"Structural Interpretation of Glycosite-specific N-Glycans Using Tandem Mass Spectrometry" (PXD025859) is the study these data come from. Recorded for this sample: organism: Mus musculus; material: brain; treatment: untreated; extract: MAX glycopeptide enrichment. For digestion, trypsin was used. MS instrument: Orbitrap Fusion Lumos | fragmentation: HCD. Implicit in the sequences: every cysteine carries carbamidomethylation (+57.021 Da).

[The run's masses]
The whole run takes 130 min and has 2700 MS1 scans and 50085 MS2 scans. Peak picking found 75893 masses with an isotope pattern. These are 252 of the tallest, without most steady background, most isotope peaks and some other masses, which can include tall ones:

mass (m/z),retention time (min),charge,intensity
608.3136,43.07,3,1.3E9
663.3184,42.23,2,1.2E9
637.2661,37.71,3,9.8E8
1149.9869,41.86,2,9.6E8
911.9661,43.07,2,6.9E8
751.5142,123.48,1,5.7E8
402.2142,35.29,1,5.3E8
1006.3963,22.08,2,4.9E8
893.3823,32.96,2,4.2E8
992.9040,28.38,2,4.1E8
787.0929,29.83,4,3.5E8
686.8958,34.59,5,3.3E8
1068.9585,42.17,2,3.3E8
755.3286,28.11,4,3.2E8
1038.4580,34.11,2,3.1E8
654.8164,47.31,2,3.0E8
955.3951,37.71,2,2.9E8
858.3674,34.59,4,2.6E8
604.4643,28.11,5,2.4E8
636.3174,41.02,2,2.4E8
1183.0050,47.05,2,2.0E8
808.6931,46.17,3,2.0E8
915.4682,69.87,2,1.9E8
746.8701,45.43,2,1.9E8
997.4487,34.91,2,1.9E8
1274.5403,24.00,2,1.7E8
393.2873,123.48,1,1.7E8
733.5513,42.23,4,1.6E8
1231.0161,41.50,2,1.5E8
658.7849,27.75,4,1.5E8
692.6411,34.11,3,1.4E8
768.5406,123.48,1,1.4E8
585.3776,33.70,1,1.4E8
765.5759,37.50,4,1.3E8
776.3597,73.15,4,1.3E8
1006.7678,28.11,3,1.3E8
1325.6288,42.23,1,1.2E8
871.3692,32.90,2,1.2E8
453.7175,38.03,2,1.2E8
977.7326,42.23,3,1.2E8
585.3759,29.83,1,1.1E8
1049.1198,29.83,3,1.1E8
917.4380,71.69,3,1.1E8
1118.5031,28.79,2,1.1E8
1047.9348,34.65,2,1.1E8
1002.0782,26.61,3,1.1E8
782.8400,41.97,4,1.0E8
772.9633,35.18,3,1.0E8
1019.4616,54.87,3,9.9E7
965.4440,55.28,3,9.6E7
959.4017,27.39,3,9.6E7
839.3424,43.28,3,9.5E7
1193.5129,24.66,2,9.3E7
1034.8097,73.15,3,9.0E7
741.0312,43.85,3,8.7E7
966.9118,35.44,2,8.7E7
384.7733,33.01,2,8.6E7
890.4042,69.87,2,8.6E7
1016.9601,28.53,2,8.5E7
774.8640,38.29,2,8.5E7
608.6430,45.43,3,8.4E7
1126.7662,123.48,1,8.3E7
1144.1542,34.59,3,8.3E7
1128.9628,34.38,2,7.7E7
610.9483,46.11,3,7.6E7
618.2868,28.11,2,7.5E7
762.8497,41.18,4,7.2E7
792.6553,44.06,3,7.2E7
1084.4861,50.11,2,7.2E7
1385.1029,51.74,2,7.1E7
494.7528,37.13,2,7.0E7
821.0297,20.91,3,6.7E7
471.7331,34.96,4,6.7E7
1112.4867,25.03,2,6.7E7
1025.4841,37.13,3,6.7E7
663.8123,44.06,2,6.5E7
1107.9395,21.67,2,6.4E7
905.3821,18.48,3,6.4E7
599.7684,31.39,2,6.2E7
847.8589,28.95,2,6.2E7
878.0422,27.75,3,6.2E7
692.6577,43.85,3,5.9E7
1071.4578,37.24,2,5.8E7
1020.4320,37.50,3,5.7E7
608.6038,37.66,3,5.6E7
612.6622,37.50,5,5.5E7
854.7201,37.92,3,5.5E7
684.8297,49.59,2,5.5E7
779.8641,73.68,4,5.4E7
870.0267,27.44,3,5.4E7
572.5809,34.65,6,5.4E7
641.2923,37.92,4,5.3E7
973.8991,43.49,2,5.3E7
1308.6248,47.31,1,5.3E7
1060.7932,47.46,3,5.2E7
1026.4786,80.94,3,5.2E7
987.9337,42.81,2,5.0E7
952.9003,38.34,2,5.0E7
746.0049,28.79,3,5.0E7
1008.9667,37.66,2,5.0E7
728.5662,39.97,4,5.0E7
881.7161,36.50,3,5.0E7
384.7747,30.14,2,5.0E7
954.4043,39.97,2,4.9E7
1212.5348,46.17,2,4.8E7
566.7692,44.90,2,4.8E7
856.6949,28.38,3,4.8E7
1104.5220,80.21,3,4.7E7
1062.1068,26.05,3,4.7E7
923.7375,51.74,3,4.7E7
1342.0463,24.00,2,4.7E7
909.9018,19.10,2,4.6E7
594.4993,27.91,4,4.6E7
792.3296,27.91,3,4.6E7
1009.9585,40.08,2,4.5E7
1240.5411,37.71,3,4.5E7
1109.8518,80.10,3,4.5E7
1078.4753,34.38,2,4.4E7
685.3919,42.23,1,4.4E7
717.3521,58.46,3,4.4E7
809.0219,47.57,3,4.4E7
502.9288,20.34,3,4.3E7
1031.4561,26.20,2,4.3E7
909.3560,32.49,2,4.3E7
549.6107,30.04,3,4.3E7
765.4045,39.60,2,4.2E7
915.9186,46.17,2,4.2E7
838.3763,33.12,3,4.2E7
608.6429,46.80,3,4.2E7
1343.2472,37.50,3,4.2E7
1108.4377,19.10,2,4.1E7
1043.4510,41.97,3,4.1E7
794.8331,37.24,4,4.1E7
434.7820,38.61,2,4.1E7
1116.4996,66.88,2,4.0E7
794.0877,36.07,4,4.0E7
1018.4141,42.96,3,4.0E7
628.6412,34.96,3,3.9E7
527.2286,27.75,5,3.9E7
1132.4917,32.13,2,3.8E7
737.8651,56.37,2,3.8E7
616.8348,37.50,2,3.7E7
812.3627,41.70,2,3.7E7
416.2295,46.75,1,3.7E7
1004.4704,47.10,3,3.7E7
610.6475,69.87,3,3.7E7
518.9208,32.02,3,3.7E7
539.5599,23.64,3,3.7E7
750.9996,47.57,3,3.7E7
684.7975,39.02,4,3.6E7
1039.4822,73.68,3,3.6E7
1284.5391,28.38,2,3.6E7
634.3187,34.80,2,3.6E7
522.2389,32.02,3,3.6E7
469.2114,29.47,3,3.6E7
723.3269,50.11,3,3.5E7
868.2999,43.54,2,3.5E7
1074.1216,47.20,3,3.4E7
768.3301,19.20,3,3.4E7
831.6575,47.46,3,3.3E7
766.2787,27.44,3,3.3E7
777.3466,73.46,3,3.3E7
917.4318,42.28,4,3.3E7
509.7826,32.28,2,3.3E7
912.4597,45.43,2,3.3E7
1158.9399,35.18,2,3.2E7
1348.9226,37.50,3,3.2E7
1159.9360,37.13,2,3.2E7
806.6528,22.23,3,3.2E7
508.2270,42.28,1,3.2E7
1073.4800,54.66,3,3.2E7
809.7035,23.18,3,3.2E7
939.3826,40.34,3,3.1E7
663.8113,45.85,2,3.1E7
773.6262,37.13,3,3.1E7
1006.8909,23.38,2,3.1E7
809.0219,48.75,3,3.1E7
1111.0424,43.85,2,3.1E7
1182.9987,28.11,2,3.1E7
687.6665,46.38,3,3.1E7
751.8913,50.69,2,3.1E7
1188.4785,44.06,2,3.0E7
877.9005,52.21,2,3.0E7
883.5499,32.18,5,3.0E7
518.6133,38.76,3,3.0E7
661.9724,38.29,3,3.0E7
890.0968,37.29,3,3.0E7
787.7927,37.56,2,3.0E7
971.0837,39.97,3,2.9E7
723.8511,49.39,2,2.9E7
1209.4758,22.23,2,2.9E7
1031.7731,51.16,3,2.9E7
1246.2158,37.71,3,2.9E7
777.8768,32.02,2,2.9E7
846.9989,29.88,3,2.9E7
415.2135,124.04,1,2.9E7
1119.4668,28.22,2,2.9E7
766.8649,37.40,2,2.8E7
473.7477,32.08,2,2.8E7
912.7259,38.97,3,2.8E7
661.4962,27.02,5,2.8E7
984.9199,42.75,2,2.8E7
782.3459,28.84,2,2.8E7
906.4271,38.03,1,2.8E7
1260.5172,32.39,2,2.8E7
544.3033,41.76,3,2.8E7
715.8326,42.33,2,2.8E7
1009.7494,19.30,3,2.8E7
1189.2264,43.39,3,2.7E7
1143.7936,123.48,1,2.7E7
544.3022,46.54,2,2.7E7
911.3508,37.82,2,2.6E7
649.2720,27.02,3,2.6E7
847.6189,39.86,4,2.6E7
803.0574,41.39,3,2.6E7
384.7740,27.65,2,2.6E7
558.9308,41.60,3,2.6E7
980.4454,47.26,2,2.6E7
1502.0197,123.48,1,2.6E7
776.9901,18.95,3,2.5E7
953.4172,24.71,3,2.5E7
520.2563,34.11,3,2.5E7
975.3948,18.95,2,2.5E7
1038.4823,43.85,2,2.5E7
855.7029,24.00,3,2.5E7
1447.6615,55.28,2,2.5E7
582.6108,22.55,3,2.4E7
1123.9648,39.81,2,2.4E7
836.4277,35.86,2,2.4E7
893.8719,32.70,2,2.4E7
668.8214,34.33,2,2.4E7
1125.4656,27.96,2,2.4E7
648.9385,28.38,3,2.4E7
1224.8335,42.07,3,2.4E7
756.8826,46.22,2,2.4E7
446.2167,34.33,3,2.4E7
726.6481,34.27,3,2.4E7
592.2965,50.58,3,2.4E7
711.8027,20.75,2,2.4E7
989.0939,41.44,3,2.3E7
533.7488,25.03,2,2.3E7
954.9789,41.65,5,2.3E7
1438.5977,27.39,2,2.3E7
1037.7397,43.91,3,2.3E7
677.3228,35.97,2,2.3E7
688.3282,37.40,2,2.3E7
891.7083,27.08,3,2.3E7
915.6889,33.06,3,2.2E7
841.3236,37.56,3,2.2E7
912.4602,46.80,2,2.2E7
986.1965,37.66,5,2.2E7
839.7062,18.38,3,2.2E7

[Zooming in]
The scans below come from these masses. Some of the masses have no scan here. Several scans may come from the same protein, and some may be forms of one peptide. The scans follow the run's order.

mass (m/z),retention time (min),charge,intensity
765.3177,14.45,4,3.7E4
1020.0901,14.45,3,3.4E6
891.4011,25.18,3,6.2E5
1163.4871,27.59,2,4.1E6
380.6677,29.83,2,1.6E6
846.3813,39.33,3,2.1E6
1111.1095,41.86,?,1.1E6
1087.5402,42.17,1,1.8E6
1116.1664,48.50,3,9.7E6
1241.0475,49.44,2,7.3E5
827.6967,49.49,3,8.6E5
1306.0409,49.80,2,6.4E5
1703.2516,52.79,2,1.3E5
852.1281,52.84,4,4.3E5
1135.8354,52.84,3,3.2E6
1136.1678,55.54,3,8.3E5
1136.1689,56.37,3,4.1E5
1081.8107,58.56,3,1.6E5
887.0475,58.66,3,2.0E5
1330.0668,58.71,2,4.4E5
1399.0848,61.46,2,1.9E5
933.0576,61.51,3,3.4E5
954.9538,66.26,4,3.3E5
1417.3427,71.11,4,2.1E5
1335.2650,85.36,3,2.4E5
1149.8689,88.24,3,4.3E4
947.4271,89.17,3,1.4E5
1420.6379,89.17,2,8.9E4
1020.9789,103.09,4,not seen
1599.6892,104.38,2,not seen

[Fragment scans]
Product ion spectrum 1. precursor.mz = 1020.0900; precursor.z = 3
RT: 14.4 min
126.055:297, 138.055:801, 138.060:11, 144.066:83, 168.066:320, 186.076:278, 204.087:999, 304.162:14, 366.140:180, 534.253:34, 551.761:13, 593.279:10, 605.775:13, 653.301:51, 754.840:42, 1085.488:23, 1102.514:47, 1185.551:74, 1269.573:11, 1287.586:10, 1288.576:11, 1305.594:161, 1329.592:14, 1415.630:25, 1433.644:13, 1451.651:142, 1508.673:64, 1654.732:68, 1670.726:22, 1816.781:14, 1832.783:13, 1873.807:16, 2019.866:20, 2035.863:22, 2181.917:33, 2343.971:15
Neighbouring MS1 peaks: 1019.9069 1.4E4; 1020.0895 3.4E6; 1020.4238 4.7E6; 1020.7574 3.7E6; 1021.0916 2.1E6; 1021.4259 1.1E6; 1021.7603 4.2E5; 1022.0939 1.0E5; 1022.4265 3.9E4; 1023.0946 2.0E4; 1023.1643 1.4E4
Ions assigned: 304.162 -> y2 | 534.253 -> y4 | 653.301 -> b7-NH3 | 138.055 -> HexNAc fragment oxonium | 144.066 -> HexNAc fragment oxonium | 168.066 -> HexNAc-2H2O oxonium | 186.076 -> HexNAc-H2O oxonium | 204.087 -> HexNAc oxonium | 366.140 -> HexHexNAc oxonium | 551.761 -> Y0(2+) | 754.840 -> Y2(2+) | 1102.514 -> Y0 | 1305.594 -> Y1 | 1451.651 -> Y1+Fuc | 1508.673 -> Y2 | 1654.732 -> Y2+Fuc | 1670.726 -> Y3 | 1832.783 -> Y4
Match: GGPKNDTEER with an N-glycan of about 1956 Da, composition not settled
How sure: 0.90
Protein: Neuronal pentraxin-1 (Nptx1, Q62443)

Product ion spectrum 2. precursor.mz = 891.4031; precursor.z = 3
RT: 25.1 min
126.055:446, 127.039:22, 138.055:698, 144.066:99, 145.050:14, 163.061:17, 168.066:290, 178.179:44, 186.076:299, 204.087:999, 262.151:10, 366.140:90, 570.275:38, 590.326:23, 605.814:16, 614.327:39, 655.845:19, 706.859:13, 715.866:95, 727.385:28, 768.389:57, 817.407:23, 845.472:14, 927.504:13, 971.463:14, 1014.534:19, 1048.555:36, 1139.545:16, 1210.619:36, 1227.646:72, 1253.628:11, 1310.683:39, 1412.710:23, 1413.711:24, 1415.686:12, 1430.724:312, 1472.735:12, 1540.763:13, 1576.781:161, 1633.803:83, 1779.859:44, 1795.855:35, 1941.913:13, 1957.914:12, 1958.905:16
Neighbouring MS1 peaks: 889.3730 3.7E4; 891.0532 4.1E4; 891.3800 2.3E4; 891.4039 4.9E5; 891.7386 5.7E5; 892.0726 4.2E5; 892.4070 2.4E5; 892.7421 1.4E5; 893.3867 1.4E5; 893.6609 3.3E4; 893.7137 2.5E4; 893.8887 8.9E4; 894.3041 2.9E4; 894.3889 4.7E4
Ions assigned: 262.151 -> y2 | 590.326 -> y5 | 727.385 -> y6 | 927.504 -> y8 | 1014.534 -> y9 | 138.055 -> HexNAc fragment oxonium | 144.066 -> HexNAc fragment oxonium | 168.066 -> HexNAc-2H2O oxonium | 186.076 -> HexNAc-H2O oxonium | 204.087 -> HexNAc oxonium | 366.140 -> HexHexNAc oxonium | 614.327 -> Y0(2+) | 715.866 -> Y1(2+) | 817.407 -> Y2(2+) | 1227.646 -> Y0 | 1430.724 -> Y1 | 1576.781 -> Y1+Fuc | 1633.803 -> Y2 | 1779.859 -> Y2+Fuc | 1795.855 -> Y3 | 1957.914 -> Y4 | 1958.905 -> Y4+i
Match: VN(HexNAc4Hex3Fuc1)SSLHSQISR
How sure: 0.90
Protein: Laminin subunit gamma-1 (Lamc1, P02468)

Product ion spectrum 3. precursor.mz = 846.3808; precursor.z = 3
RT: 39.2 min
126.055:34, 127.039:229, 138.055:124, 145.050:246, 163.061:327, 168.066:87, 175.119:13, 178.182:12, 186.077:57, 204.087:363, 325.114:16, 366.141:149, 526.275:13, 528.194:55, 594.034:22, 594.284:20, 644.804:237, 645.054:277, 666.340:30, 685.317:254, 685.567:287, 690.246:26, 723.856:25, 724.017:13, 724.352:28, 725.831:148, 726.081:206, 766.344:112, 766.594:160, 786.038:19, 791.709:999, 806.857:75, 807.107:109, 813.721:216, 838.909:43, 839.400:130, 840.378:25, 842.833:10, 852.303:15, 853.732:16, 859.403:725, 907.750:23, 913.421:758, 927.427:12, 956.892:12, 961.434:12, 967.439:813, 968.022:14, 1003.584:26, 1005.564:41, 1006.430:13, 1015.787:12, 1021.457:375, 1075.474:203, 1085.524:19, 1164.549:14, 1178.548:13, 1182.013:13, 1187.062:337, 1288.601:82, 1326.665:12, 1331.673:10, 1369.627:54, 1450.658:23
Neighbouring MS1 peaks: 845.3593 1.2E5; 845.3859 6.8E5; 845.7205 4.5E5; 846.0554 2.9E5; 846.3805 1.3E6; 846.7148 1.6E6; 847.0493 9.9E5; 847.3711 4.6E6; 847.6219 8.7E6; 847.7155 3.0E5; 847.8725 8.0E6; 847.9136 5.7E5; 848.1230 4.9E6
Ions assigned: -
Match: unassigned

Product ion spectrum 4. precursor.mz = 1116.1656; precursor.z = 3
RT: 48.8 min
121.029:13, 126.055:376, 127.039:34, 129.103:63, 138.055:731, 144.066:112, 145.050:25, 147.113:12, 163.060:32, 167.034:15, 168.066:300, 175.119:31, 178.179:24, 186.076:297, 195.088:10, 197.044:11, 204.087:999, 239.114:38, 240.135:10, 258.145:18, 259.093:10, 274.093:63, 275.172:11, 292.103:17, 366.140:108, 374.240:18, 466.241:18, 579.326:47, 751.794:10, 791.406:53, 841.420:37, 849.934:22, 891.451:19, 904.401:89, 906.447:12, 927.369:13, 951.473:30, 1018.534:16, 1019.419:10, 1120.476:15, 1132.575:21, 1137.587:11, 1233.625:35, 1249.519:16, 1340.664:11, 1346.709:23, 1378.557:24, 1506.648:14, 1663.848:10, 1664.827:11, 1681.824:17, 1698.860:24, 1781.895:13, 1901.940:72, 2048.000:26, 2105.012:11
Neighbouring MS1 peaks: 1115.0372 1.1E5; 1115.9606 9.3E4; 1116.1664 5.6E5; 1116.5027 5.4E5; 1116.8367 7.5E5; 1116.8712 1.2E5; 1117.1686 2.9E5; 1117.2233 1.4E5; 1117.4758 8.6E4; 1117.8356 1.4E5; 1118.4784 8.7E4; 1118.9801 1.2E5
Ions assigned: 175.119 -> y1 | 904.401 -> y8 | 1019.419 -> y9 | 1120.476 -> y10 | 1249.519 -> y11 | 1378.557 -> y12 | 1506.648 -> y13
Match: GKPGPDTQSEDIEEEEVKEETDPSEEESAR
How sure: 0.60
Protein: MKIAA0187 protein (Bms1, Q6ZQH0), if the peptide is right

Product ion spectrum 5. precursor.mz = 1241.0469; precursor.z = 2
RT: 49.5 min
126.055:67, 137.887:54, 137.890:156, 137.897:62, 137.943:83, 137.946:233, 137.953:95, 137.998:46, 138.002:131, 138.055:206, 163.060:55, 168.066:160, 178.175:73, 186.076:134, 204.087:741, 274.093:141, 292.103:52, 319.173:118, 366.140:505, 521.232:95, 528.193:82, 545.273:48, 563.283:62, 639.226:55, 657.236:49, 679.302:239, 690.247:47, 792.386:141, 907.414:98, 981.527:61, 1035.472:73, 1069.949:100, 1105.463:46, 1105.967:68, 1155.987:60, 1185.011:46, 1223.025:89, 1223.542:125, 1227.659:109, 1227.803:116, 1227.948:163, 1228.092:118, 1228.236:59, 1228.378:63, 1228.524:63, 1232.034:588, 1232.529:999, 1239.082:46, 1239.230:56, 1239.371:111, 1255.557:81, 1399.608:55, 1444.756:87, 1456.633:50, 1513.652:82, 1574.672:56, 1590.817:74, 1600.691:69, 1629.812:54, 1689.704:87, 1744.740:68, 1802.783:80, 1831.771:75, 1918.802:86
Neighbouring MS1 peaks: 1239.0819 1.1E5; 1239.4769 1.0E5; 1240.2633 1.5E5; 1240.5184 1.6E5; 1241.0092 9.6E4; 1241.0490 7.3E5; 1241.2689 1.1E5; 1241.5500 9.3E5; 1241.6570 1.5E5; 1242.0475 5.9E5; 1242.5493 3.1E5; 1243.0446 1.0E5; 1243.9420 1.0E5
Ions assigned: 319.173 -> y3 | 521.232 -> y5 | 679.302 -> y7 | 792.386 -> y8 | 907.414 -> y9 | 1035.472 -> y10 | 1255.557 -> y12 | 1399.608 -> y14 | 1456.633 -> y15 | 1513.652 -> y16 | 1600.691 -> y17 | 1744.740 -> y19 | 1831.771 -> y20 | 1918.802 -> y21 | 1069.949 -> y23(2+) | 1105.463 -> y24(2+) | 1155.987 -> y25(2+) | 563.283 -> b6 | 1574.672 -> b18 | 1689.704 -> b19 | 1802.783 -> b20 | 545.273 -> b6-H2O | 1232.034 -> precursor-H2O(2+) | 1232.529 -> precursor-NH3(2+) | 1105.967 -> y24(2+)+i
Match: IGTAGYSSGSSGGGSGYQDLGTSDSGR
How sure: 0.99
Protein: Leucine zipper putative tumor suppressor 3 (Lzts3, A2AHG0)

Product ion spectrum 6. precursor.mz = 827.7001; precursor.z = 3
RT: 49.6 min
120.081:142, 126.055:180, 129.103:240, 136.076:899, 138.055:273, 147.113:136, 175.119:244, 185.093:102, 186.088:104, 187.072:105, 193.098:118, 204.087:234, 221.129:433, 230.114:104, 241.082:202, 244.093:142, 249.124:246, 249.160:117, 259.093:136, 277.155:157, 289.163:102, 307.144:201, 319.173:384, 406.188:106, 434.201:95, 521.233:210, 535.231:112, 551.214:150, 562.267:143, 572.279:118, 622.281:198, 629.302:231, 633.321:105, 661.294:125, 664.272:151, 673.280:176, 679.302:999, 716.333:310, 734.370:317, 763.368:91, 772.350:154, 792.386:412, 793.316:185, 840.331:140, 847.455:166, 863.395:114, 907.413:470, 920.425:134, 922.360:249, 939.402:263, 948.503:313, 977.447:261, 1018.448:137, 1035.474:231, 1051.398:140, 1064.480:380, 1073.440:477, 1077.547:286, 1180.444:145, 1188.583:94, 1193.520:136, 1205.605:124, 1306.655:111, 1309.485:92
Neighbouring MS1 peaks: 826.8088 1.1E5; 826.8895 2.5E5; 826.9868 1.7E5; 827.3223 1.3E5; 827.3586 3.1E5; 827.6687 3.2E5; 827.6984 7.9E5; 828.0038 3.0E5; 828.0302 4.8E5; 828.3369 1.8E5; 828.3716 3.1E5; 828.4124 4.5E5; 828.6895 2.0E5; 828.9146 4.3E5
The same neutral mass as scan 5, in a different charge state and at about the same time. Recurring here: that scan's y3, y5, y7, y8, y9 and y10.
Ions assigned: 175.119 -> y1 | 319.173 -> y3 | 434.201 -> y4 | 521.233 -> y5 | 622.281 -> y6 | 679.302 -> y7 | 792.386 -> y8 | 907.413 -> y9 | 1035.474 -> y10 | 661.294 -> y7-H2O | 1018.448 -> y10-NH3 | 863.395 -> b10-H2O | 230.114 -> int GTA | 136.076 -> Imm-Y
Match: IGTAGYSSGSSGGGSGYQDLGTSDSGR
How sure: 0.90
Protein: Leucine zipper putative tumor suppressor 3 (Lzts3, A2AHG0)
Another precursor seems to contribute: QDHPSSMGVYGQESGGFSGPGENR/3 at m/z 827.36, with 244.093 -> b2 | 289.163 -> y2 | 572.279 -> y5 | 629.302 -> y6 | 716.333 -> y7 | 840.331 -> b8 | 920.425 -> y9 | 939.402 -> b9 | 977.447 -> y10 | 1064.480 -> y11 | 1193.520 -> y12

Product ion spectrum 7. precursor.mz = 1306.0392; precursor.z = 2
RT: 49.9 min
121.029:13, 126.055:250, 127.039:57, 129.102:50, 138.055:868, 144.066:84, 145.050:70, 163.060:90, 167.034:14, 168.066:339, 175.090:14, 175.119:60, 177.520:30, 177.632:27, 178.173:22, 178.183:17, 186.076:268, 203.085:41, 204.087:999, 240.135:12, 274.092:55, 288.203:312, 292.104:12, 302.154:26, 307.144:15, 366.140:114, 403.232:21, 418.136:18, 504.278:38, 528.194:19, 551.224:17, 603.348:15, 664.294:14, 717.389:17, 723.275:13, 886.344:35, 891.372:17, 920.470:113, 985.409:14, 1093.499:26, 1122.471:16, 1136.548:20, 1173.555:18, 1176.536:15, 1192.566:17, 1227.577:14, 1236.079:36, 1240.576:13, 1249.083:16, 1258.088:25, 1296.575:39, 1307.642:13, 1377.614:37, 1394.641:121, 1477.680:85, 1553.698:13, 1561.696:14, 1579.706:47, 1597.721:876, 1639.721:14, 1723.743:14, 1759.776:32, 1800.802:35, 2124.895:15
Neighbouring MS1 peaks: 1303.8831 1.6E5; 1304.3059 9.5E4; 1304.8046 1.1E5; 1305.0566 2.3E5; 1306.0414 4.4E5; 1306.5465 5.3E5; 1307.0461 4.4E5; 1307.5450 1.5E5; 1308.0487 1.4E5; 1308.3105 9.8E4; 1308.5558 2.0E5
Ions assigned: 175.119 -> y1 | 288.203 -> y2 | 403.232 -> y3 | 504.278 -> y4 | 603.348 -> y5 | 717.389 -> y6 | 1093.499 -> y9 | 1192.566 -> y10 | 203.085 -> b2 | 302.154 -> b3 | 891.372 -> b8 | 175.090 -> a2 | 138.055 -> HexNAc fragment oxonium | 144.066 -> HexNAc fragment oxonium | 168.066 -> HexNAc-2H2O oxonium | 186.076 -> HexNAc-H2O oxonium | 204.087 -> HexNAc oxonium | 366.140 -> HexHexNAc oxonium | 528.194 -> Hex2HexNAc oxonium | 1394.641 -> Y0 | 1597.721 -> Y1 | 1800.802 -> Y2 | 2124.895 -> Y4
Match: MAVCTDNVTDLR with an N-glycan of about 1216 Da, composition not settled
How sure: 0.90
Protein: Endosome/lysosome-associated apoptosis and autophagy regulator 1 (Elapor1, A2AFS3)

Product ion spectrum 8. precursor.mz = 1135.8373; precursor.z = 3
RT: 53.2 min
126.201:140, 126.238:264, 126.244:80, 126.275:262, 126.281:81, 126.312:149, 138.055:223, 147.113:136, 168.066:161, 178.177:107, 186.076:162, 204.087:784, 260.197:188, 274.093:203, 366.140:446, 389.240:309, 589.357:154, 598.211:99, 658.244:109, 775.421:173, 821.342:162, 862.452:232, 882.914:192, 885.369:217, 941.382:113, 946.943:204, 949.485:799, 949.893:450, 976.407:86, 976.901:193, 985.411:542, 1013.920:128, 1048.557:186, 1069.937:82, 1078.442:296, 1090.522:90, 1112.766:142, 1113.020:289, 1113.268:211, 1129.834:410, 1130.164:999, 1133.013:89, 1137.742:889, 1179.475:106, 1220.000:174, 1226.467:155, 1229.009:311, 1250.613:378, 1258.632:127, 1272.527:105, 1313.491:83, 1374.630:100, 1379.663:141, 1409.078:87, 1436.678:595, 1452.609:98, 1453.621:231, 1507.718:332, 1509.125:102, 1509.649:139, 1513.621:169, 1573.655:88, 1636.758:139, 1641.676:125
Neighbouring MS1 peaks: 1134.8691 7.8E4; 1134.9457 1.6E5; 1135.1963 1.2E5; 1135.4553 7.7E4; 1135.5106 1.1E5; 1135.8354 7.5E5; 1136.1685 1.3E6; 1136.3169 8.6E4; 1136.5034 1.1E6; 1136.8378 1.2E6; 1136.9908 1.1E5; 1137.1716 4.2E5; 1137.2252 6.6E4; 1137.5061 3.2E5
Ions assigned: 147.113 -> y1 | 260.197 -> y2 | 389.240 -> y3 | 589.357 -> y5 | 775.421 -> y7 | 862.452 -> y8 | 949.485 -> y9 | 1048.557 -> y10 | 1250.613 -> y12 | 1379.663 -> y13 | 1436.678 -> y14 | 1507.718 -> y15 | 1636.758 -> y16 | 882.914 -> y17(2+) | 946.943 -> y18(2+) | 1090.522 -> y21(2+) | 1374.630 -> y26(2+) | 658.244 -> b6 | 1226.467 -> b11 | 1313.491 -> b12 | 1513.621 -> b14 | 1641.676 -> b15 | 821.342 -> b15(2+) | 885.369 -> b16(2+) | 949.893 -> b17(2+) | 985.411 -> b18(2+) | 1013.920 -> b19(2+) | 1078.442 -> b20(2+) | 1179.475 -> b22(2+) | 1229.009 -> b23(2+) | 1272.527 -> b24(2+) | 1409.078 -> b27(2+) | 1509.125 -> b29(2+) | 1573.655 -> b30(2+) | 941.382 -> b17-NH3(2+) | 976.407 -> b18-H2O(2+) | 976.901 -> b18-NH3(2+) | 1069.937 -> b20-NH3(2+) | 1220.000 -> b23-H2O(2+) | 1129.834 -> precursor-H2O(3+) | 1130.164 -> precursor-NH3(3+)
Match: GQDNQDSSHQESSLQQEAGEDSVSSGETVELK
How sure: 0.99
Protein: Oxidation resistance protein 1 (Oxr1, Q4KMM3)

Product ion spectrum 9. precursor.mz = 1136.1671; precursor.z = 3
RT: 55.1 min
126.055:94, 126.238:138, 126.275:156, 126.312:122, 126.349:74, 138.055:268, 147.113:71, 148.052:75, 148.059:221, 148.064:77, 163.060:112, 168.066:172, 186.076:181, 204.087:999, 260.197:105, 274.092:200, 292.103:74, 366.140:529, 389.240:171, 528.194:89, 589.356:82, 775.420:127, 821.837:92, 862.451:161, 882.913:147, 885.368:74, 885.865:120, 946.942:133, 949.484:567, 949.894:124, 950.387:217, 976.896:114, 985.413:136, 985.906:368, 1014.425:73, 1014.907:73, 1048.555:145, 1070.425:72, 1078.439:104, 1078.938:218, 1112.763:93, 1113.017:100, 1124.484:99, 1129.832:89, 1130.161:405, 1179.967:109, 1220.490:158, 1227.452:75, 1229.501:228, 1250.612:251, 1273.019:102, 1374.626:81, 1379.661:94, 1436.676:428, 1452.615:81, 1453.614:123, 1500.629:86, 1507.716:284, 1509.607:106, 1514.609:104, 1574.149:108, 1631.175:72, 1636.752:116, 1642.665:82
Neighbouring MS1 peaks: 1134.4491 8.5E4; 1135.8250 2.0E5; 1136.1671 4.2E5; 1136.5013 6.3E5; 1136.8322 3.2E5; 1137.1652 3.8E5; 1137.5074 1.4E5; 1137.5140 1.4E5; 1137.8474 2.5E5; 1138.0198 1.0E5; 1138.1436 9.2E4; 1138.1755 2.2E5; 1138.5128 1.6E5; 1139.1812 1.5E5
Ions assigned: 147.113 -> y1 | 260.197 -> y2 | 389.240 -> y3 | 589.356 -> y5 | 775.420 -> y7 | 862.451 -> y8 | 949.484 -> y9 | 1048.555 -> y10 | 1250.612 -> y12 | 1379.661 -> y13 | 1436.676 -> y14 | 1507.716 -> y15 | 1636.752 -> y16 | 882.913 -> y17(2+) | 946.942 -> y18(2+) | 1374.626 -> y26(2+) | 1227.452 -> b11 | 1514.609 -> b14 | 1642.665 -> b15 | 821.837 -> b15(2+) | 885.865 -> b16(2+) | 950.387 -> b17(2+) | 985.906 -> b18(2+) | 1014.425 -> b19(2+) | 1078.938 -> b20(2+) | 1179.967 -> b22(2+) | 1229.501 -> b23(2+) | 1273.019 -> b24(2+) | 1509.607 -> b29(2+) | 1574.149 -> b30(2+) | 976.896 -> b18-H2O(2+) | 1070.425 -> b20-NH3(2+) | 1220.490 -> b23-H2O(2+) | 1500.629 -> b29-H2O(2+) | 1130.161 -> precursor-H2O(3+)
Match: GQDN(deam)QDSSHQESSLQQEAGEDSVSSGETVELK
How sure: 0.40
Other possibilities: GQ(deam)DNQDSSHQESSLQQEAGEDSVSSGETVELK (0.30); GQDNQ(deam)DSSHQESSLQQEAGEDSVSSGETVELK (0.20)
Too few site-determining ions to place the modification firmly.
Protein: Oxidation resistance protein 1 (Oxr1, Q4KMM3)

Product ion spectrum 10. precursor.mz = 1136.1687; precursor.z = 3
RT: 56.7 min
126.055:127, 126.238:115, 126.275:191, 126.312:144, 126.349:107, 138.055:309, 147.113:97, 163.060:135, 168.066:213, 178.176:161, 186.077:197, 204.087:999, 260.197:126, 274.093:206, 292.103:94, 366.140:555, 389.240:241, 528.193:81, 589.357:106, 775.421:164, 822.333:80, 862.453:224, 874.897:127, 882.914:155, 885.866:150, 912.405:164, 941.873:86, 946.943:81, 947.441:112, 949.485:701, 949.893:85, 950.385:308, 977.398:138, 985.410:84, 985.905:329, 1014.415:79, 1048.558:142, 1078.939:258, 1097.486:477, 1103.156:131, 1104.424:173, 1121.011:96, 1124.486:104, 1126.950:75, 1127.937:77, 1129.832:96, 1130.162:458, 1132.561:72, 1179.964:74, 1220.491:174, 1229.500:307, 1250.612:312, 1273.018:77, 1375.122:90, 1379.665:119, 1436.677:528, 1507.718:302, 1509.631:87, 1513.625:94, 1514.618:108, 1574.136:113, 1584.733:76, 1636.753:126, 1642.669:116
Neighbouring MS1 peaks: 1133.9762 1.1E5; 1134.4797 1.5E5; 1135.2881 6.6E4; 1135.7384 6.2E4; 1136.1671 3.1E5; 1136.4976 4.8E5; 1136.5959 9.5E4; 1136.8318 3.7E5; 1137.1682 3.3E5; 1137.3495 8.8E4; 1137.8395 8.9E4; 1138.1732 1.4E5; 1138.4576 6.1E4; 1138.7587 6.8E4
Ions assigned: 147.113 -> y1 | 260.197 -> y2 | 389.240 -> y3 | 589.357 -> y5 | 775.421 -> y7 | 862.453 -> y8 | 949.485 -> y9 | 1048.558 -> y10 | 1250.612 -> y12 | 1379.665 -> y13 | 1436.677 -> y14 | 1507.718 -> y15 | 1636.753 -> y16 | 882.914 -> y17(2+) | 946.943 -> y18(2+) | 1375.122 -> y26(2+) | 1642.669 -> b15 | 885.866 -> b16(2+) | 950.385 -> b17(2+) | 985.905 -> b18(2+) | 1014.415 -> b19(2+) | 1078.939 -> b20(2+) | 1179.964 -> b22(2+) | 1229.500 -> b23(2+) | 1273.018 -> b24(2+) | 1509.631 -> b29(2+) | 1574.136 -> b30(2+) | 941.873 -> b17-NH3(2+) | 977.398 -> b18-NH3(2+) | 1127.937 -> b21-NH3(2+) | 1220.491 -> b23-H2O(2+) | 1130.162 -> precursor-H2O(3+) | 947.441 -> y18(2+)+i
Match: GQDNQDSSHQ(deam)ESSLQQEAGEDSVSSGETVELK
How sure: 0.45
Other possibilities: GQDNQDSSHQESSLQ(deam)QEAGEDSVSSGETVELK (0.25); GQDN(deam)QDSSHQESSLQQEAGEDSVSSGETVELK (0.10); GQ(deam)DNQDSSHQESSLQQEAGEDSVSSGETVELK (0.05)
Too few site-determining ions to place the modification firmly.
Protein: Oxidation resistance protein 1 (Oxr1, Q4KMM3)

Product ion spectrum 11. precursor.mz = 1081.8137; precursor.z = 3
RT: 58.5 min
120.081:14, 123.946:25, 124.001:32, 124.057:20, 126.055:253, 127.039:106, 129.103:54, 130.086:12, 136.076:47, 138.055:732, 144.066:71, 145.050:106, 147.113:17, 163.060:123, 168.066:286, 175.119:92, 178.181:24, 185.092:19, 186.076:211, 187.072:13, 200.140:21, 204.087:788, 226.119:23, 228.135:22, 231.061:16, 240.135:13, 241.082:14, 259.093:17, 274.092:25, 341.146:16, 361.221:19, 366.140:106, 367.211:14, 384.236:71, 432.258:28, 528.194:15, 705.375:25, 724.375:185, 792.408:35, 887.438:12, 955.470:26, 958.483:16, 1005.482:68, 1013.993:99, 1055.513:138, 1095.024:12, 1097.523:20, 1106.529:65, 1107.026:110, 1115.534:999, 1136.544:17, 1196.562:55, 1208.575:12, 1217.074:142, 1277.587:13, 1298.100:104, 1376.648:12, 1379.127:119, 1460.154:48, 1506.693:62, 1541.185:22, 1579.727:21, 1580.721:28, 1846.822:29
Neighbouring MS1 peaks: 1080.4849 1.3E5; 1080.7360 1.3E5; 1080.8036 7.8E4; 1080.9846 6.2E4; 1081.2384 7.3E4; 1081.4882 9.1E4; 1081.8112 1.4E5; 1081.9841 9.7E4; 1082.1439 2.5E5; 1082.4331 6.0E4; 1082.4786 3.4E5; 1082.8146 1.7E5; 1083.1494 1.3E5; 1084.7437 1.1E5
Ions assigned: 175.119 -> y1 | 361.221 -> y3 | 432.258 -> y4 | 705.375 -> y6 | 792.408 -> y7 | 955.470 -> y8 | 228.135 -> b2 | 384.236 -> b3 | 724.375 -> b6 | 887.438 -> b7 | 958.483 -> b8 | 367.211 -> b3-NH3 | 200.140 -> a2 | 138.055 -> HexNAc fragment oxonium | 144.066 -> HexNAc fragment oxonium | 168.066 -> HexNAc-2H2O oxonium | 186.076 -> HexNAc-H2O oxonium | 204.087 -> HexNAc oxonium | 366.140 -> HexHexNAc oxonium | 528.194 -> Hex2HexNAc oxonium | 1013.993 -> Y0(2+) | 1115.534 -> Y1(2+) | 1217.074 -> Y2(2+) | 1298.100 -> Y3(2+) | 1379.127 -> Y4(2+) | 1460.154 -> Y5(2+) | 226.119 -> int PQ | 341.146 -> int PQD | 136.076 -> Imm-Y
Match: NLRPQDYANYSCIASVR plus an N-glycan near 1216 Da; its composition is open
How sure: 0.90
Protein: MAM domain-containing glycosylphosphatidylinositol anchor protein 2 (Mdga2, P60755)

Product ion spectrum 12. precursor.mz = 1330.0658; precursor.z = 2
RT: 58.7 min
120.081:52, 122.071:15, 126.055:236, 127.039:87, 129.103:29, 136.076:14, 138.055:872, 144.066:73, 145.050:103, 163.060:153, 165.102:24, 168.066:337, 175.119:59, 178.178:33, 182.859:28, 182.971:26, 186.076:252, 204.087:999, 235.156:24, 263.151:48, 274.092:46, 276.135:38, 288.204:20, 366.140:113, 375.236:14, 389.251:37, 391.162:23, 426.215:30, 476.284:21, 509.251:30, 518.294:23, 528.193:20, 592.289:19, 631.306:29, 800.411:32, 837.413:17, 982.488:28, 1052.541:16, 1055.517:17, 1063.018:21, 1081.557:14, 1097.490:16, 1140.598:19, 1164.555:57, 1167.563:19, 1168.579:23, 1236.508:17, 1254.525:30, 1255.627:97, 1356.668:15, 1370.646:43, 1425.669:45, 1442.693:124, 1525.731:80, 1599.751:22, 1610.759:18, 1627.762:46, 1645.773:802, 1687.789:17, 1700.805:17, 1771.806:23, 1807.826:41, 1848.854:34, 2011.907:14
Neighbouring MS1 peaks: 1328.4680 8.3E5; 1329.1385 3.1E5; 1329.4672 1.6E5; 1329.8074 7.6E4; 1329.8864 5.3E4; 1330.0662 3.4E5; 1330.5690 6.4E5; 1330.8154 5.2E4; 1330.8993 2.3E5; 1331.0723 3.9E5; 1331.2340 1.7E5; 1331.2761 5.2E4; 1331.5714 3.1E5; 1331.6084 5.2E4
Ions assigned: 175.119 -> y1 | 288.204 -> y2 | 389.251 -> y3 | 518.294 -> y4 | 1052.541 -> y9 | 1167.563 -> y10 | 276.135 -> b2 | 391.162 -> b3 | 138.055 -> HexNAc fragment oxonium | 144.066 -> HexNAc fragment oxonium | 168.066 -> HexNAc-2H2O oxonium | 186.076 -> HexNAc-H2O oxonium | 204.087 -> HexNAc oxonium | 366.140 -> HexHexNAc oxonium | 528.193 -> Hex2HexNAc oxonium | 1442.693 -> Y0 | 1645.773 -> Y1 | 1848.854 -> Y2 | 120.081 -> Imm-F
Match: FQDSSVFNETLR carrying about 1216 Da of N-glycan of unsettled composition
How sure: 0.90
Protein: MAM domain-containing glycosylphosphatidylinositol anchor protein 2 (Mdga2, P60755)

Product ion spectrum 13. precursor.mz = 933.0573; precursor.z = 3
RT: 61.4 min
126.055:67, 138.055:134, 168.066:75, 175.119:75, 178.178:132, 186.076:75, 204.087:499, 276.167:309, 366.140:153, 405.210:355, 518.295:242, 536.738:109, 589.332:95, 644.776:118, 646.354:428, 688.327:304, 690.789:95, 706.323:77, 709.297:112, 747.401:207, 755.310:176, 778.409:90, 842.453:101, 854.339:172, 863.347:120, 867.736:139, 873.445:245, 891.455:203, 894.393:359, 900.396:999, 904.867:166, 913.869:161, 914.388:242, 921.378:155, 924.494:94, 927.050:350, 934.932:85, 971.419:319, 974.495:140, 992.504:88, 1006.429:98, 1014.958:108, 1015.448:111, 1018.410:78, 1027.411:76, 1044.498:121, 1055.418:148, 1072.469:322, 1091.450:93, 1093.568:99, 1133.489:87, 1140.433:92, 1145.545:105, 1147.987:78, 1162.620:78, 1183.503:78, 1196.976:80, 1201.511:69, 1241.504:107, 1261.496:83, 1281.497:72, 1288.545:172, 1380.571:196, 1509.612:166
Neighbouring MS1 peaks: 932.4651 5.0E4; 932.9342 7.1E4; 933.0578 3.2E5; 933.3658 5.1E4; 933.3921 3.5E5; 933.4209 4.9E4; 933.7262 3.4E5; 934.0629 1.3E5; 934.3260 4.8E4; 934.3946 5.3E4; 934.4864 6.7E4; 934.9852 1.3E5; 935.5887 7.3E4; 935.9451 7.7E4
Ions assigned: 175.119 -> y1 | 276.167 -> y2 | 405.210 -> y3 | 518.295 -> y4 | 589.332 -> y5 | 646.354 -> y6 | 747.401 -> y7 | 971.419 -> y9 | 1072.469 -> y10 | 536.738 -> y10(2+) | 1201.511 -> y11 | 1288.545 -> y12 | 644.776 -> y12(2+) | 709.297 -> y13(2+) | 1055.418 -> y19(2+) | 1241.504 -> y22(2+) | 688.327 -> b6 | 1281.497 -> b11 | 1380.571 -> b12 | 690.789 -> b12(2+) | 1509.612 -> b13 | 755.310 -> b13(2+) | 863.347 -> b15(2+) | 913.869 -> b16(2+) | 1140.433 -> b21(2+) | 1196.976 -> b22(2+) | 1261.496 -> b23(2+) | 873.445 -> y9-H3PO4 | 974.495 -> y10-H3PO4 | 1006.429 -> y19-H3PO4(2+) | 706.323 -> b13-H3PO4(2+) | 854.339 -> b15-H2O(2+) | 904.867 -> b16-H2O(2+) | 1027.411 -> b19-H3PO4(2+) | 1091.450 -> b21-H3PO4(2+) | 1147.987 -> b22-H3PO4(2+) | 900.396 -> precursor-H3PO4(3+) | 927.050 -> precursor-H2O(3+)
Match: SDISERPS(ph)VDDVESETGS(ph)TGALETR
How sure: 0.85
Protein: Phospholipid transfer protein C2CD2L (C2cd2l, Q80X80)

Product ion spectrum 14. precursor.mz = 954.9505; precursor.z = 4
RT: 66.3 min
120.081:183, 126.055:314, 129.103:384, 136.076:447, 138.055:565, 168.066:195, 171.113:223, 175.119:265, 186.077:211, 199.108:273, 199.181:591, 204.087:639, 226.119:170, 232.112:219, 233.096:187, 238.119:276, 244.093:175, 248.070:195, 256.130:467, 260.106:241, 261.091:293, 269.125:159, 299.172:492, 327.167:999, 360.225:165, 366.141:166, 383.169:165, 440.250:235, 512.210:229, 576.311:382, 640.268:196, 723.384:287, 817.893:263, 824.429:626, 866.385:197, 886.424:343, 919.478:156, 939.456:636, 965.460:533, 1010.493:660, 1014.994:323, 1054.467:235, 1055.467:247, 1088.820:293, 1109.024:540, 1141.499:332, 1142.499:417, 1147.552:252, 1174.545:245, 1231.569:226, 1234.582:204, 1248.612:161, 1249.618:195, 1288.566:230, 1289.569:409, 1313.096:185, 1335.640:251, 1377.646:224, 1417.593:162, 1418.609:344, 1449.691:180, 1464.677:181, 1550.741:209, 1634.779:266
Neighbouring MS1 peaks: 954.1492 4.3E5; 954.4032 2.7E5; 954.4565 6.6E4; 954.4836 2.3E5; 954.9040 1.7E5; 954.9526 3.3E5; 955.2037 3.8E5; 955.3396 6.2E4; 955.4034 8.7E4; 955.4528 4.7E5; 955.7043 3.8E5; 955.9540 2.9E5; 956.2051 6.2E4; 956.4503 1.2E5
Ions assigned: 175.119 -> y1 | 576.311 -> y6 | 723.384 -> y7 | 824.429 -> y8 | 939.456 -> y9 | 1010.493 -> y10 | 1147.552 -> y11 | 1234.582 -> y12 | 1335.640 -> y13 | 1464.677 -> y14 | 1634.779 -> y16 | 817.893 -> y16(2+) | 886.424 -> y17(2+) | 965.460 -> y19(2+) | 1014.994 -> y20(2+) | 1109.024 -> y22(2+) | 1174.545 -> y23(2+) | 1231.569 -> y24(2+) | 1313.096 -> y25(2+) | 1088.820 -> y31(3+) | 199.181 -> a2 | 171.113 -> int GL | 199.108 -> int PT | 226.119 -> int GAP | 238.119 -> int PTG-H2O | 244.093 -> int NE | 256.130 -> int PTG | 269.125 -> int PGN | 327.167 -> int PTGA | 383.169 -> int PGNN | 512.210 -> int PGNNE | 640.268 -> int PGNNEQ | 120.081 -> Imm-F | 136.076 -> Imm-Y
Match: LIPTGAPGNNEQYNMGMVGTHGLETSHADTFGGSISR
How sure: 0.99
Protein: Traf2 and NCK-interacting protein kinase (Tnik, P83510)
Another precursor seems to contribute: SCSGVEFSTSGSSNTDTGK/2 at m/z 954.40, with 248.070 -> b2 | 866.385 -> y9 | 1054.467 -> y11 | 1141.499 -> y12 | 1288.566 -> y13

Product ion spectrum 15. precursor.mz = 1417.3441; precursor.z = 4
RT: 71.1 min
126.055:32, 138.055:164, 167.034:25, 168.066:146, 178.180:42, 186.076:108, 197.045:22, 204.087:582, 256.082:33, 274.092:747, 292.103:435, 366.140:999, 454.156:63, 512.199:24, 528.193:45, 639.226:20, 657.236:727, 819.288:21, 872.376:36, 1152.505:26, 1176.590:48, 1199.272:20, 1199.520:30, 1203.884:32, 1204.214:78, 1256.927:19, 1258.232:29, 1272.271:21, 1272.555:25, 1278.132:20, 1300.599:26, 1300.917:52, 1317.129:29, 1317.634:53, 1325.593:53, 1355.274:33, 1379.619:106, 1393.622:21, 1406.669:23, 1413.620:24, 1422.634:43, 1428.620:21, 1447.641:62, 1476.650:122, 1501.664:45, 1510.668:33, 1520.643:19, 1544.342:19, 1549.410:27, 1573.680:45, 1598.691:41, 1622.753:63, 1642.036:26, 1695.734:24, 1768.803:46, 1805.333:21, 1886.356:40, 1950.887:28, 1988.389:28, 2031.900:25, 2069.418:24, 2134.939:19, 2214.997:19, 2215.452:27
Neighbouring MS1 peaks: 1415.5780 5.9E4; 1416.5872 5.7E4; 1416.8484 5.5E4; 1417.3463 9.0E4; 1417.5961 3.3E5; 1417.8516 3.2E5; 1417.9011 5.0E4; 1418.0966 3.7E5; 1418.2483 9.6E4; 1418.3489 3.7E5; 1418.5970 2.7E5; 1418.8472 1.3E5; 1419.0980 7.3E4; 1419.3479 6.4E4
Ions assigned: -
Match: no confident match

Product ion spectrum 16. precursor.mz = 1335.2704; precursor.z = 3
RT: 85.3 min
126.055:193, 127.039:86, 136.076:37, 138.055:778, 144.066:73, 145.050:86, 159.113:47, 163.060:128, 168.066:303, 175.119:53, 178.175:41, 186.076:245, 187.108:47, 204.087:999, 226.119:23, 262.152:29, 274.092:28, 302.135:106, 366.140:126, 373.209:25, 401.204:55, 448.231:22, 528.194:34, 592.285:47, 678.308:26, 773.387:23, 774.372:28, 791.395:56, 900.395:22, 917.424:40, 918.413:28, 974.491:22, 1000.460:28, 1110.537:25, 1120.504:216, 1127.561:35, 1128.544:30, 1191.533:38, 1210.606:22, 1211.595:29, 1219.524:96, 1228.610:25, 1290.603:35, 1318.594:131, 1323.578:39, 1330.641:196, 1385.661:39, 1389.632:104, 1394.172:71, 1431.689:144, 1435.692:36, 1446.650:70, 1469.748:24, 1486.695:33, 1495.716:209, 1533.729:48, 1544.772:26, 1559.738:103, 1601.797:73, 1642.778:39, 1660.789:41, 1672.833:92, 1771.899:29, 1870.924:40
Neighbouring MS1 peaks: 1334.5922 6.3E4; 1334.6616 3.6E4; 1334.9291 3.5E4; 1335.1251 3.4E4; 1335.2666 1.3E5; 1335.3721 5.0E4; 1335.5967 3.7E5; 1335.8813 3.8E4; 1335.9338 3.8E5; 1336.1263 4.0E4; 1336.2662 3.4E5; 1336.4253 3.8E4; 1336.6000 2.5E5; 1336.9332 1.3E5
Ions assigned: 175.119 -> y1 | 262.152 -> y2 | 448.231 -> y3 | 592.285 -> y5 | 917.424 -> y8 | 1127.561 -> y10 | 1228.610 -> y11 | 1469.748 -> y14 | 187.108 -> b2 | 302.135 -> b3 | 401.204 -> b4 | 678.308 -> b6 | 791.395 -> b7 | 1219.524 -> b10 | 1318.594 -> b11 | 1389.632 -> b12 | 1446.650 -> b13 | 1559.738 -> b14 | 1660.789 -> b15 | 1870.924 -> b17 | 900.395 -> y8-NH3 | 1110.537 -> y10-NH3 | 1210.606 -> y11-H2O | 773.387 -> b7-H2O | 774.372 -> b7-NH3 | 1642.778 -> b15-H2O | 159.113 -> a2 | 373.209 -> a4 | 1191.533 -> a10 | 1290.603 -> a11 | 138.055 -> HexNAc fragment oxonium | 144.066 -> HexNAc fragment oxonium | 168.066 -> HexNAc-2H2O oxonium | 186.076 -> HexNAc-H2O oxonium | 204.087 -> HexNAc oxonium | 366.140 -> HexHexNAc oxonium | 528.194 -> Hex2HexNAc oxonium | 1394.172 -> Y0(2+) | 1495.716 -> Y1(2+) | 136.076 -> Imm-Y
Match: SVDVYNIMCHVAGITPLPNNGSWSR, glycosylated (about 1216 Da of glycan, composition uncertain)
How sure: 0.90
Protein: Glycerophosphocholine cholinephosphodiesterase ENPP6 (Enpp6, Q8BGN3)

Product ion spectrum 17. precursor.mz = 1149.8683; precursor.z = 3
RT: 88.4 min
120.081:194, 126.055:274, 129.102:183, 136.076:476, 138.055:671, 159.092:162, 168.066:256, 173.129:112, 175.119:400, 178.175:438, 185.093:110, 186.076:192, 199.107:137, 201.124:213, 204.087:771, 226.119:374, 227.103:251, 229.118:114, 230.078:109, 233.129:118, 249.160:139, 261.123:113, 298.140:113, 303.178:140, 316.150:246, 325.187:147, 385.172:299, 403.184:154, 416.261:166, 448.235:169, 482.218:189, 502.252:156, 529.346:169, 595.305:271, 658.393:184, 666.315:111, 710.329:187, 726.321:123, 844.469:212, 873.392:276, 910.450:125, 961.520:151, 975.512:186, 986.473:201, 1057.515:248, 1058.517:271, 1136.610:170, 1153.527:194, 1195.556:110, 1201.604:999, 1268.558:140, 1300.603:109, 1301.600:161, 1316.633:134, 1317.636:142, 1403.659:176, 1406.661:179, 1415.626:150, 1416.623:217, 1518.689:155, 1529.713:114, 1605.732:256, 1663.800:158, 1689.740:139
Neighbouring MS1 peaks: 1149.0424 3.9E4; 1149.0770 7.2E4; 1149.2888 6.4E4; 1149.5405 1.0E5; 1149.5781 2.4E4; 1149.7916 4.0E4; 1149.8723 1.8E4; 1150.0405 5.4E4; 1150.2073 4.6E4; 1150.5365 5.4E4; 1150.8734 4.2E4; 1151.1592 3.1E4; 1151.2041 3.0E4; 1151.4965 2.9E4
Ions assigned: 175.119 -> y1 | 303.178 -> y2 | 416.261 -> y3 | 529.346 -> y4 | 658.393 -> y5 | 844.469 -> y6 | 975.512 -> y7 | 1201.604 -> y9 | 1316.633 -> y10 | 1403.659 -> y11 | 1518.689 -> y12 | 1605.732 -> y13 | 1416.623 -> y26-NH3(2+) | 298.140 -> int LSD-H2O | 316.150 -> int LSD | 403.184 -> int SLSD | 159.092 -> Imm-W | 1317.636 -> y10+i
Match: VAQTQAGEAAGGWTGQESLSDSDPEMWELLQR
How sure: 0.90
Protein: Serine hydroxymethyltransferase, mitochondrial (Shmt2, Q9CZN7)

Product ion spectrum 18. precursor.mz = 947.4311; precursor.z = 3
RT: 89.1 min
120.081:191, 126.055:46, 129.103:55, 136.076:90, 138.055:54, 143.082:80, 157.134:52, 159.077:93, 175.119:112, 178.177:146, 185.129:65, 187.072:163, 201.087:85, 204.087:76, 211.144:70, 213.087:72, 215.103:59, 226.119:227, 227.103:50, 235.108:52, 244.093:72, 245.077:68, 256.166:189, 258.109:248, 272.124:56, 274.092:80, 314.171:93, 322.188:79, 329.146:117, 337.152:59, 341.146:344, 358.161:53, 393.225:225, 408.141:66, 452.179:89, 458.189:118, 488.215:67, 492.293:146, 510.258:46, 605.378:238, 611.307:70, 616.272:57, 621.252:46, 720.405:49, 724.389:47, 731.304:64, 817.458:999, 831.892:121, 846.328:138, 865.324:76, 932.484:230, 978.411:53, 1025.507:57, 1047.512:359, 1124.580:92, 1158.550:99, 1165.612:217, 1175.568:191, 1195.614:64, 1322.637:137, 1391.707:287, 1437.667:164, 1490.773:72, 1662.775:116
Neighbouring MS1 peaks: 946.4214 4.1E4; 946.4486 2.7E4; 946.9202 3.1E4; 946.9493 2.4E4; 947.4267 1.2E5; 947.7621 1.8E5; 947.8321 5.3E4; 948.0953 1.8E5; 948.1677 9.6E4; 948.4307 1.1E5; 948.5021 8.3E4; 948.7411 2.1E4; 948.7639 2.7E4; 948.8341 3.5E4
Ions assigned: 175.119 -> y1 | 322.188 -> y2 | 393.225 -> y3 | 492.293 -> y4 | 605.378 -> y5 | 720.405 -> y6 | 817.458 -> y7 | 932.484 -> y8 | 1047.512 -> y9 | 1175.568 -> y10 | 1322.637 -> y11 | 1437.667 -> y12 | 1662.775 -> y14 | 831.892 -> y14(2+) | 187.072 -> b2 | 258.109 -> b3 | 329.146 -> b4 | 458.189 -> b5 | 621.252 -> b6 | 865.324 -> b8 | 978.411 -> b9 | 1158.550 -> y10-NH3 | 159.077 -> a2 | 157.134 -> int LA-CO | 185.129 -> int LA | 201.087 -> int AE | 213.087 -> int DP | 226.119 -> int PQ | 227.103 -> int EP | 244.093 -> int QD | 245.077 -> int DE | 272.124 -> int AAE | 314.171 -> int ELA | 341.146 -> int PQD | 358.161 -> int DEL | 408.141 -> int EYD | 488.215 -> int PQDF | 616.272 -> int PQDFQ | 731.304 -> int PQDFQD | 120.081 -> Imm-F | 136.076 -> Imm-Y
Match: DAAAEYDELAEPQDFQDDPDIVAFR
How sure: 0.98
Protein: Dynactin subunit 4 (Dctn4, Q8CBY8)
Another precursor seems to contribute: AALAGGTTMIIDHVVPEPGSSLLTSFEK/3 at m/z 947.83, with 143.082 -> b2 | 256.166 -> b3 | 510.258 -> y4 | 611.307 -> y5 | 724.389 -> y6 | 1165.612 -> y11 | 1391.707 -> y13 | 1490.773 -> y14

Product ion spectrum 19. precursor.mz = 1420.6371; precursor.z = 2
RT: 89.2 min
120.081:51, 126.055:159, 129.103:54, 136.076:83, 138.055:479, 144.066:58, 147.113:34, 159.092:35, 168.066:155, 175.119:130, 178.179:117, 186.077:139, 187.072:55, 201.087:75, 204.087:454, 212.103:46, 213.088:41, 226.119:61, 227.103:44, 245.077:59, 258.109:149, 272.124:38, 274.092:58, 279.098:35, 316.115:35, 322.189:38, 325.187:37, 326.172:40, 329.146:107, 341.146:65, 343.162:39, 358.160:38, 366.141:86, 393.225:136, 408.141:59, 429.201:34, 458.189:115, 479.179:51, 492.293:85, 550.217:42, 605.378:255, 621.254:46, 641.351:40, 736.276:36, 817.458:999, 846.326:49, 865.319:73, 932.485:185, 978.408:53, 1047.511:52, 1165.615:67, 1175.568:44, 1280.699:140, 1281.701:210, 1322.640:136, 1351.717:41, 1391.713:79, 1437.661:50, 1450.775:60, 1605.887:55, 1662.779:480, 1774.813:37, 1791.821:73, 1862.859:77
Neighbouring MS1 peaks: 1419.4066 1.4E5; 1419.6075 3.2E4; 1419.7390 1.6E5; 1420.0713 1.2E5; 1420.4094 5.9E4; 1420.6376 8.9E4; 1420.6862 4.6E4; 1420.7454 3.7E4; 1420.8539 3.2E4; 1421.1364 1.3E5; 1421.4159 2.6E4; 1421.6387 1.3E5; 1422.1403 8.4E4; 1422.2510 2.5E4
The same neutral mass as scan 18, in a different charge state and at about the same time. Recurring here: scan 18's y5, y7, y8, y9, y10, y11, y12 and y14.
Ions assigned: 175.119 -> y1 | 322.189 -> y2 | 393.225 -> y3 | 492.293 -> y4 | 605.378 -> y5 | 817.458 -> y7 | 932.485 -> y8 | 1047.511 -> y9 | 1175.568 -> y10 | 1322.640 -> y11 | 1437.661 -> y12 | 1662.779 -> y14 | 1791.821 -> y15 | 1862.859 -> y16 | 187.072 -> b2 | 258.109 -> b3 | 329.146 -> b4 | 458.189 -> b5 | 621.254 -> b6 | 736.276 -> b7 | 865.319 -> b8 | 978.408 -> b9 | 201.087 -> int AE | 213.088 -> int DP | 226.119 -> int PQ | 227.103 -> int EP | 245.077 -> int DE | 272.124 -> int AAE | 279.098 -> int YD | 326.172 -> int PDI | 341.146 -> int PQD | 343.162 -> int AAAE | 358.160 -> int DEL | 408.141 -> int EYD | 429.201 -> int DELA | 479.179 -> int AEYD | 120.081 -> Imm-F | 136.076 -> Imm-Y
Match: DAAAEYDELAEPQDFQDDPDIVAFR
How sure: 0.98
Protein: Dynactin subunit 4 (Dctn4, Q8CBY8)

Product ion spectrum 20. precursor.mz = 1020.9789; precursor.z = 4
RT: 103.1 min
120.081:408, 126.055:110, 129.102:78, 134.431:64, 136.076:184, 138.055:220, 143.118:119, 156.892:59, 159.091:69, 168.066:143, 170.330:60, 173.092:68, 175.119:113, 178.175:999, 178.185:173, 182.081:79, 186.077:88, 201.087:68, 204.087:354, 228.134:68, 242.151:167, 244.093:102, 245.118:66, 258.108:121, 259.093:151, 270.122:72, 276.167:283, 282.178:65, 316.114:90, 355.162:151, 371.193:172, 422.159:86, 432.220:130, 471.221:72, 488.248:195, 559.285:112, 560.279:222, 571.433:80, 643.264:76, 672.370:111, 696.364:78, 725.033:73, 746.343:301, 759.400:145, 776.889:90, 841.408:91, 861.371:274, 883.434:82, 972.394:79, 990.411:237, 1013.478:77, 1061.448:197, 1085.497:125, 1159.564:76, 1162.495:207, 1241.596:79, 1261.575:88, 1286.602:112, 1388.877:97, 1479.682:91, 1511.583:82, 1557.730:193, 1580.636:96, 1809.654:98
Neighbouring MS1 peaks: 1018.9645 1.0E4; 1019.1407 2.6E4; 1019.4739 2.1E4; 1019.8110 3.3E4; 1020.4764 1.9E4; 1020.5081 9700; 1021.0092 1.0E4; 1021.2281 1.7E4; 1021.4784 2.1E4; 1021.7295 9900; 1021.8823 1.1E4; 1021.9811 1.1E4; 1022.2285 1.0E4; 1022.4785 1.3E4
Ions assigned: 175.119 -> y1 | 432.220 -> y4 | 560.279 -> y6 | 746.343 -> y8 | 861.371 -> y9 | 990.411 -> y10 | 1061.448 -> y11 | 1162.495 -> y12 | 1261.575 -> y13 | 471.221 -> b5 | 841.408 -> b9 | 972.394 -> y10-H2O | 143.118 -> a2 | 242.151 -> int GLA | 244.093 -> int GEG | 258.108 -> int AAD | 316.114 -> int AED | 371.193 -> int EGLA | 120.081 -> Imm-F
Match: IGNEGLAADLTDDPDTEEALKEFDFLVTAEDGEGAGEAR
How sure: 0.90
Protein: Striatin-3 (Strn3, Q9ERG2)

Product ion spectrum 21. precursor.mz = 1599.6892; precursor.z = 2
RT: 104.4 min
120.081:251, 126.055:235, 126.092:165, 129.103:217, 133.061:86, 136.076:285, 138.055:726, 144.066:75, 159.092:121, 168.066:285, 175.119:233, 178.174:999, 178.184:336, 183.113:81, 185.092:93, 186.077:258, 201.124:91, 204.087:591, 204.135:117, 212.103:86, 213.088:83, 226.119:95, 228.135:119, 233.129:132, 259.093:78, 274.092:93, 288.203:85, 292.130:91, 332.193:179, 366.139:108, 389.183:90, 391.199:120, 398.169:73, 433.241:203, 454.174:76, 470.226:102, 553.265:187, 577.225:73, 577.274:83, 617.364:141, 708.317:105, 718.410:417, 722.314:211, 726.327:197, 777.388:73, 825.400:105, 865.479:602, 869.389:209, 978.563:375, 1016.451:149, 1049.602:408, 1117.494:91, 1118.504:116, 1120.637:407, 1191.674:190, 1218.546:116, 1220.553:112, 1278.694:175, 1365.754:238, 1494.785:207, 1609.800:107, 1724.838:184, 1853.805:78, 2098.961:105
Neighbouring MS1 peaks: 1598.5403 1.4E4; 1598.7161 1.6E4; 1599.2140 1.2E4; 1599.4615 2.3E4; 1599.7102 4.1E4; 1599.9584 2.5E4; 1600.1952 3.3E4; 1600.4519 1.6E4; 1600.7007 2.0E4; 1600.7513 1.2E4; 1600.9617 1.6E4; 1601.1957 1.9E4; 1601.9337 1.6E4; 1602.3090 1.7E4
Ions assigned: 175.119 -> y1 | 288.203 -> y2 | 617.364 -> y5 | 718.410 -> y6 | 865.479 -> y7 | 978.563 -> y8 | 1049.602 -> y9 | 1120.637 -> y10 | 1191.674 -> y11 | 1494.785 -> y14 | 1609.800 -> y15 | 1724.838 -> y16 | 391.199 -> b3 | 120.081 -> Imm-F | 136.076 -> Imm-Y
Match: VYQTS(ph)PTDEDEEDDESSAAALFTSELLR
How sure: 0.60
Other possibilities: VYQT(ph)SPTDEDEEDDESSAAALFTSELLR (0.30); VYQTSPT(ph)DEDEEDDESSAAALFTSELLR (0.05)
Too few site-determining ions to place the modification firmly.
Protein: Traf2 and NCK-interacting protein kinase (Tnik, P83510)

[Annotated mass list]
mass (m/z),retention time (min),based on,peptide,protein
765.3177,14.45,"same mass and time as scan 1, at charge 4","GGPKNDTEER, glycosylated (about 1956 Da of glycan, composition uncertain)",Nptx1
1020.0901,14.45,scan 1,GGPKNDTEER plus an N-glycan near 1956 Da; its composition is open,Nptx1
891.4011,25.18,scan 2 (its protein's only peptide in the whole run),VN(HexNAc4Hex3Fuc1)SSLHSQISR,Lamc1 (rests on one peptide)
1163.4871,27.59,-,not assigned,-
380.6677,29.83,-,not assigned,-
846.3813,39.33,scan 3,not assigned,-
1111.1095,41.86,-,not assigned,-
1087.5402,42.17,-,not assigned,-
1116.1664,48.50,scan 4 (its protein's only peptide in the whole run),GKPGPDTQSEDIEEEEVKEETDPSEEESAR (uncertain),"Bms1, if the peptide is right (rests on one peptide)"
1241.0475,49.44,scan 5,IGTAGYSSGSSGGGSGYQDLGTSDSGR,Lzts3
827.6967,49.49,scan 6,IGTAGYSSGSSGGGSGYQDLGTSDSGR,Lzts3
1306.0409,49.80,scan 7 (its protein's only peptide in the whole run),MAVCTDNVTDLR plus an N-glycan near 1216 Da; its composition is open,Elapor1 (rests on one peptide)
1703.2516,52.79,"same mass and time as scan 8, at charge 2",GQDNQDSSHQESSLQQEAGEDSVSSGETVELK,Oxr1
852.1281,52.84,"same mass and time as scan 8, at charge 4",GQDNQDSSHQESSLQQEAGEDSVSSGETVELK,Oxr1
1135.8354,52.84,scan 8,GQDNQDSSHQESSLQQEAGEDSVSSGETVELK,Oxr1
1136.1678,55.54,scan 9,GQDN(deam)QDSSHQESSLQQEAGEDSVSSGETVELK (site uncertain),Oxr1
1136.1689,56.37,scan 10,GQDNQDSSHQ(deam)ESSLQQEAGEDSVSSGETVELK (site uncertain),Oxr1
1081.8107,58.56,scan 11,"NLRPQDYANYSCIASVR, glycosylated (about 1216 Da of glycan, composition uncertain)",Mdga2
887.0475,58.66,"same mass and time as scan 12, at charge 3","FQDSSVFNETLR with an N-glycan of about 1216 Da, composition not settled",Mdga2
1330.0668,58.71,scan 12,"FQDSSVFNETLR with an N-glycan of about 1216 Da, composition not settled",Mdga2
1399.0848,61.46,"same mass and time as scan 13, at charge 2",SDISERPS(ph)VDDVESETGS(ph)TGALETR,C2cd2l
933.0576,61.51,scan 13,SDISERPS(ph)VDDVESETGS(ph)TGALETR,C2cd2l
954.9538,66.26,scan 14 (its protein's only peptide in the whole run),LIPTGAPGNNEQYNMGMVGTHGLETSHADTFGGSISR,Tnik (rests on one peptide)
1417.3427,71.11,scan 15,not assigned,-
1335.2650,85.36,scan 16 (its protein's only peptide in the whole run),"SVDVYNIMCHVAGITPLPNNGSWSR with an N-glycan of about 1216 Da, composition not settled",Enpp6 (rests on one peptide)
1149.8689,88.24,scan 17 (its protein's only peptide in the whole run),VAQTQAGEAAGGWTGQESLSDSDPEMWELLQR,Shmt2 (rests on one peptide)
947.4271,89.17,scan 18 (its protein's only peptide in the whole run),DAAAEYDELAEPQDFQDDPDIVAFR,Dctn4 (rests on one peptide)
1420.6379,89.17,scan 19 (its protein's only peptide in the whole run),DAAAEYDELAEPQDFQDDPDIVAFR,Dctn4 (rests on one peptide)
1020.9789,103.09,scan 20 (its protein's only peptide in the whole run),IGNEGLAADLTDDPDTEEALKEFDFLVTAEDGEGAGEAR,Strn3 (rests on one peptide)
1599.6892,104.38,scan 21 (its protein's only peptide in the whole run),VYQTS(ph)PTDEDEEDDESSAAALFTSELLR (site uncertain),Tnik (rests on one peptide)

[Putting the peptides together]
- Scans 11 and 12: 2 peptides of MAM domain-containing glycosylphosphatidylinositol anchor protein 2 (Mdga2, P60755). These scans cover residues 85-96 and 205-221 of its 949 residues.
- Scans 14 and 21: 2 peptides of Traf2 and NCK-interacting protein kinase (Tnik, P83510). These scans cover residues 826-862 and 944-971 of its 1323 residues.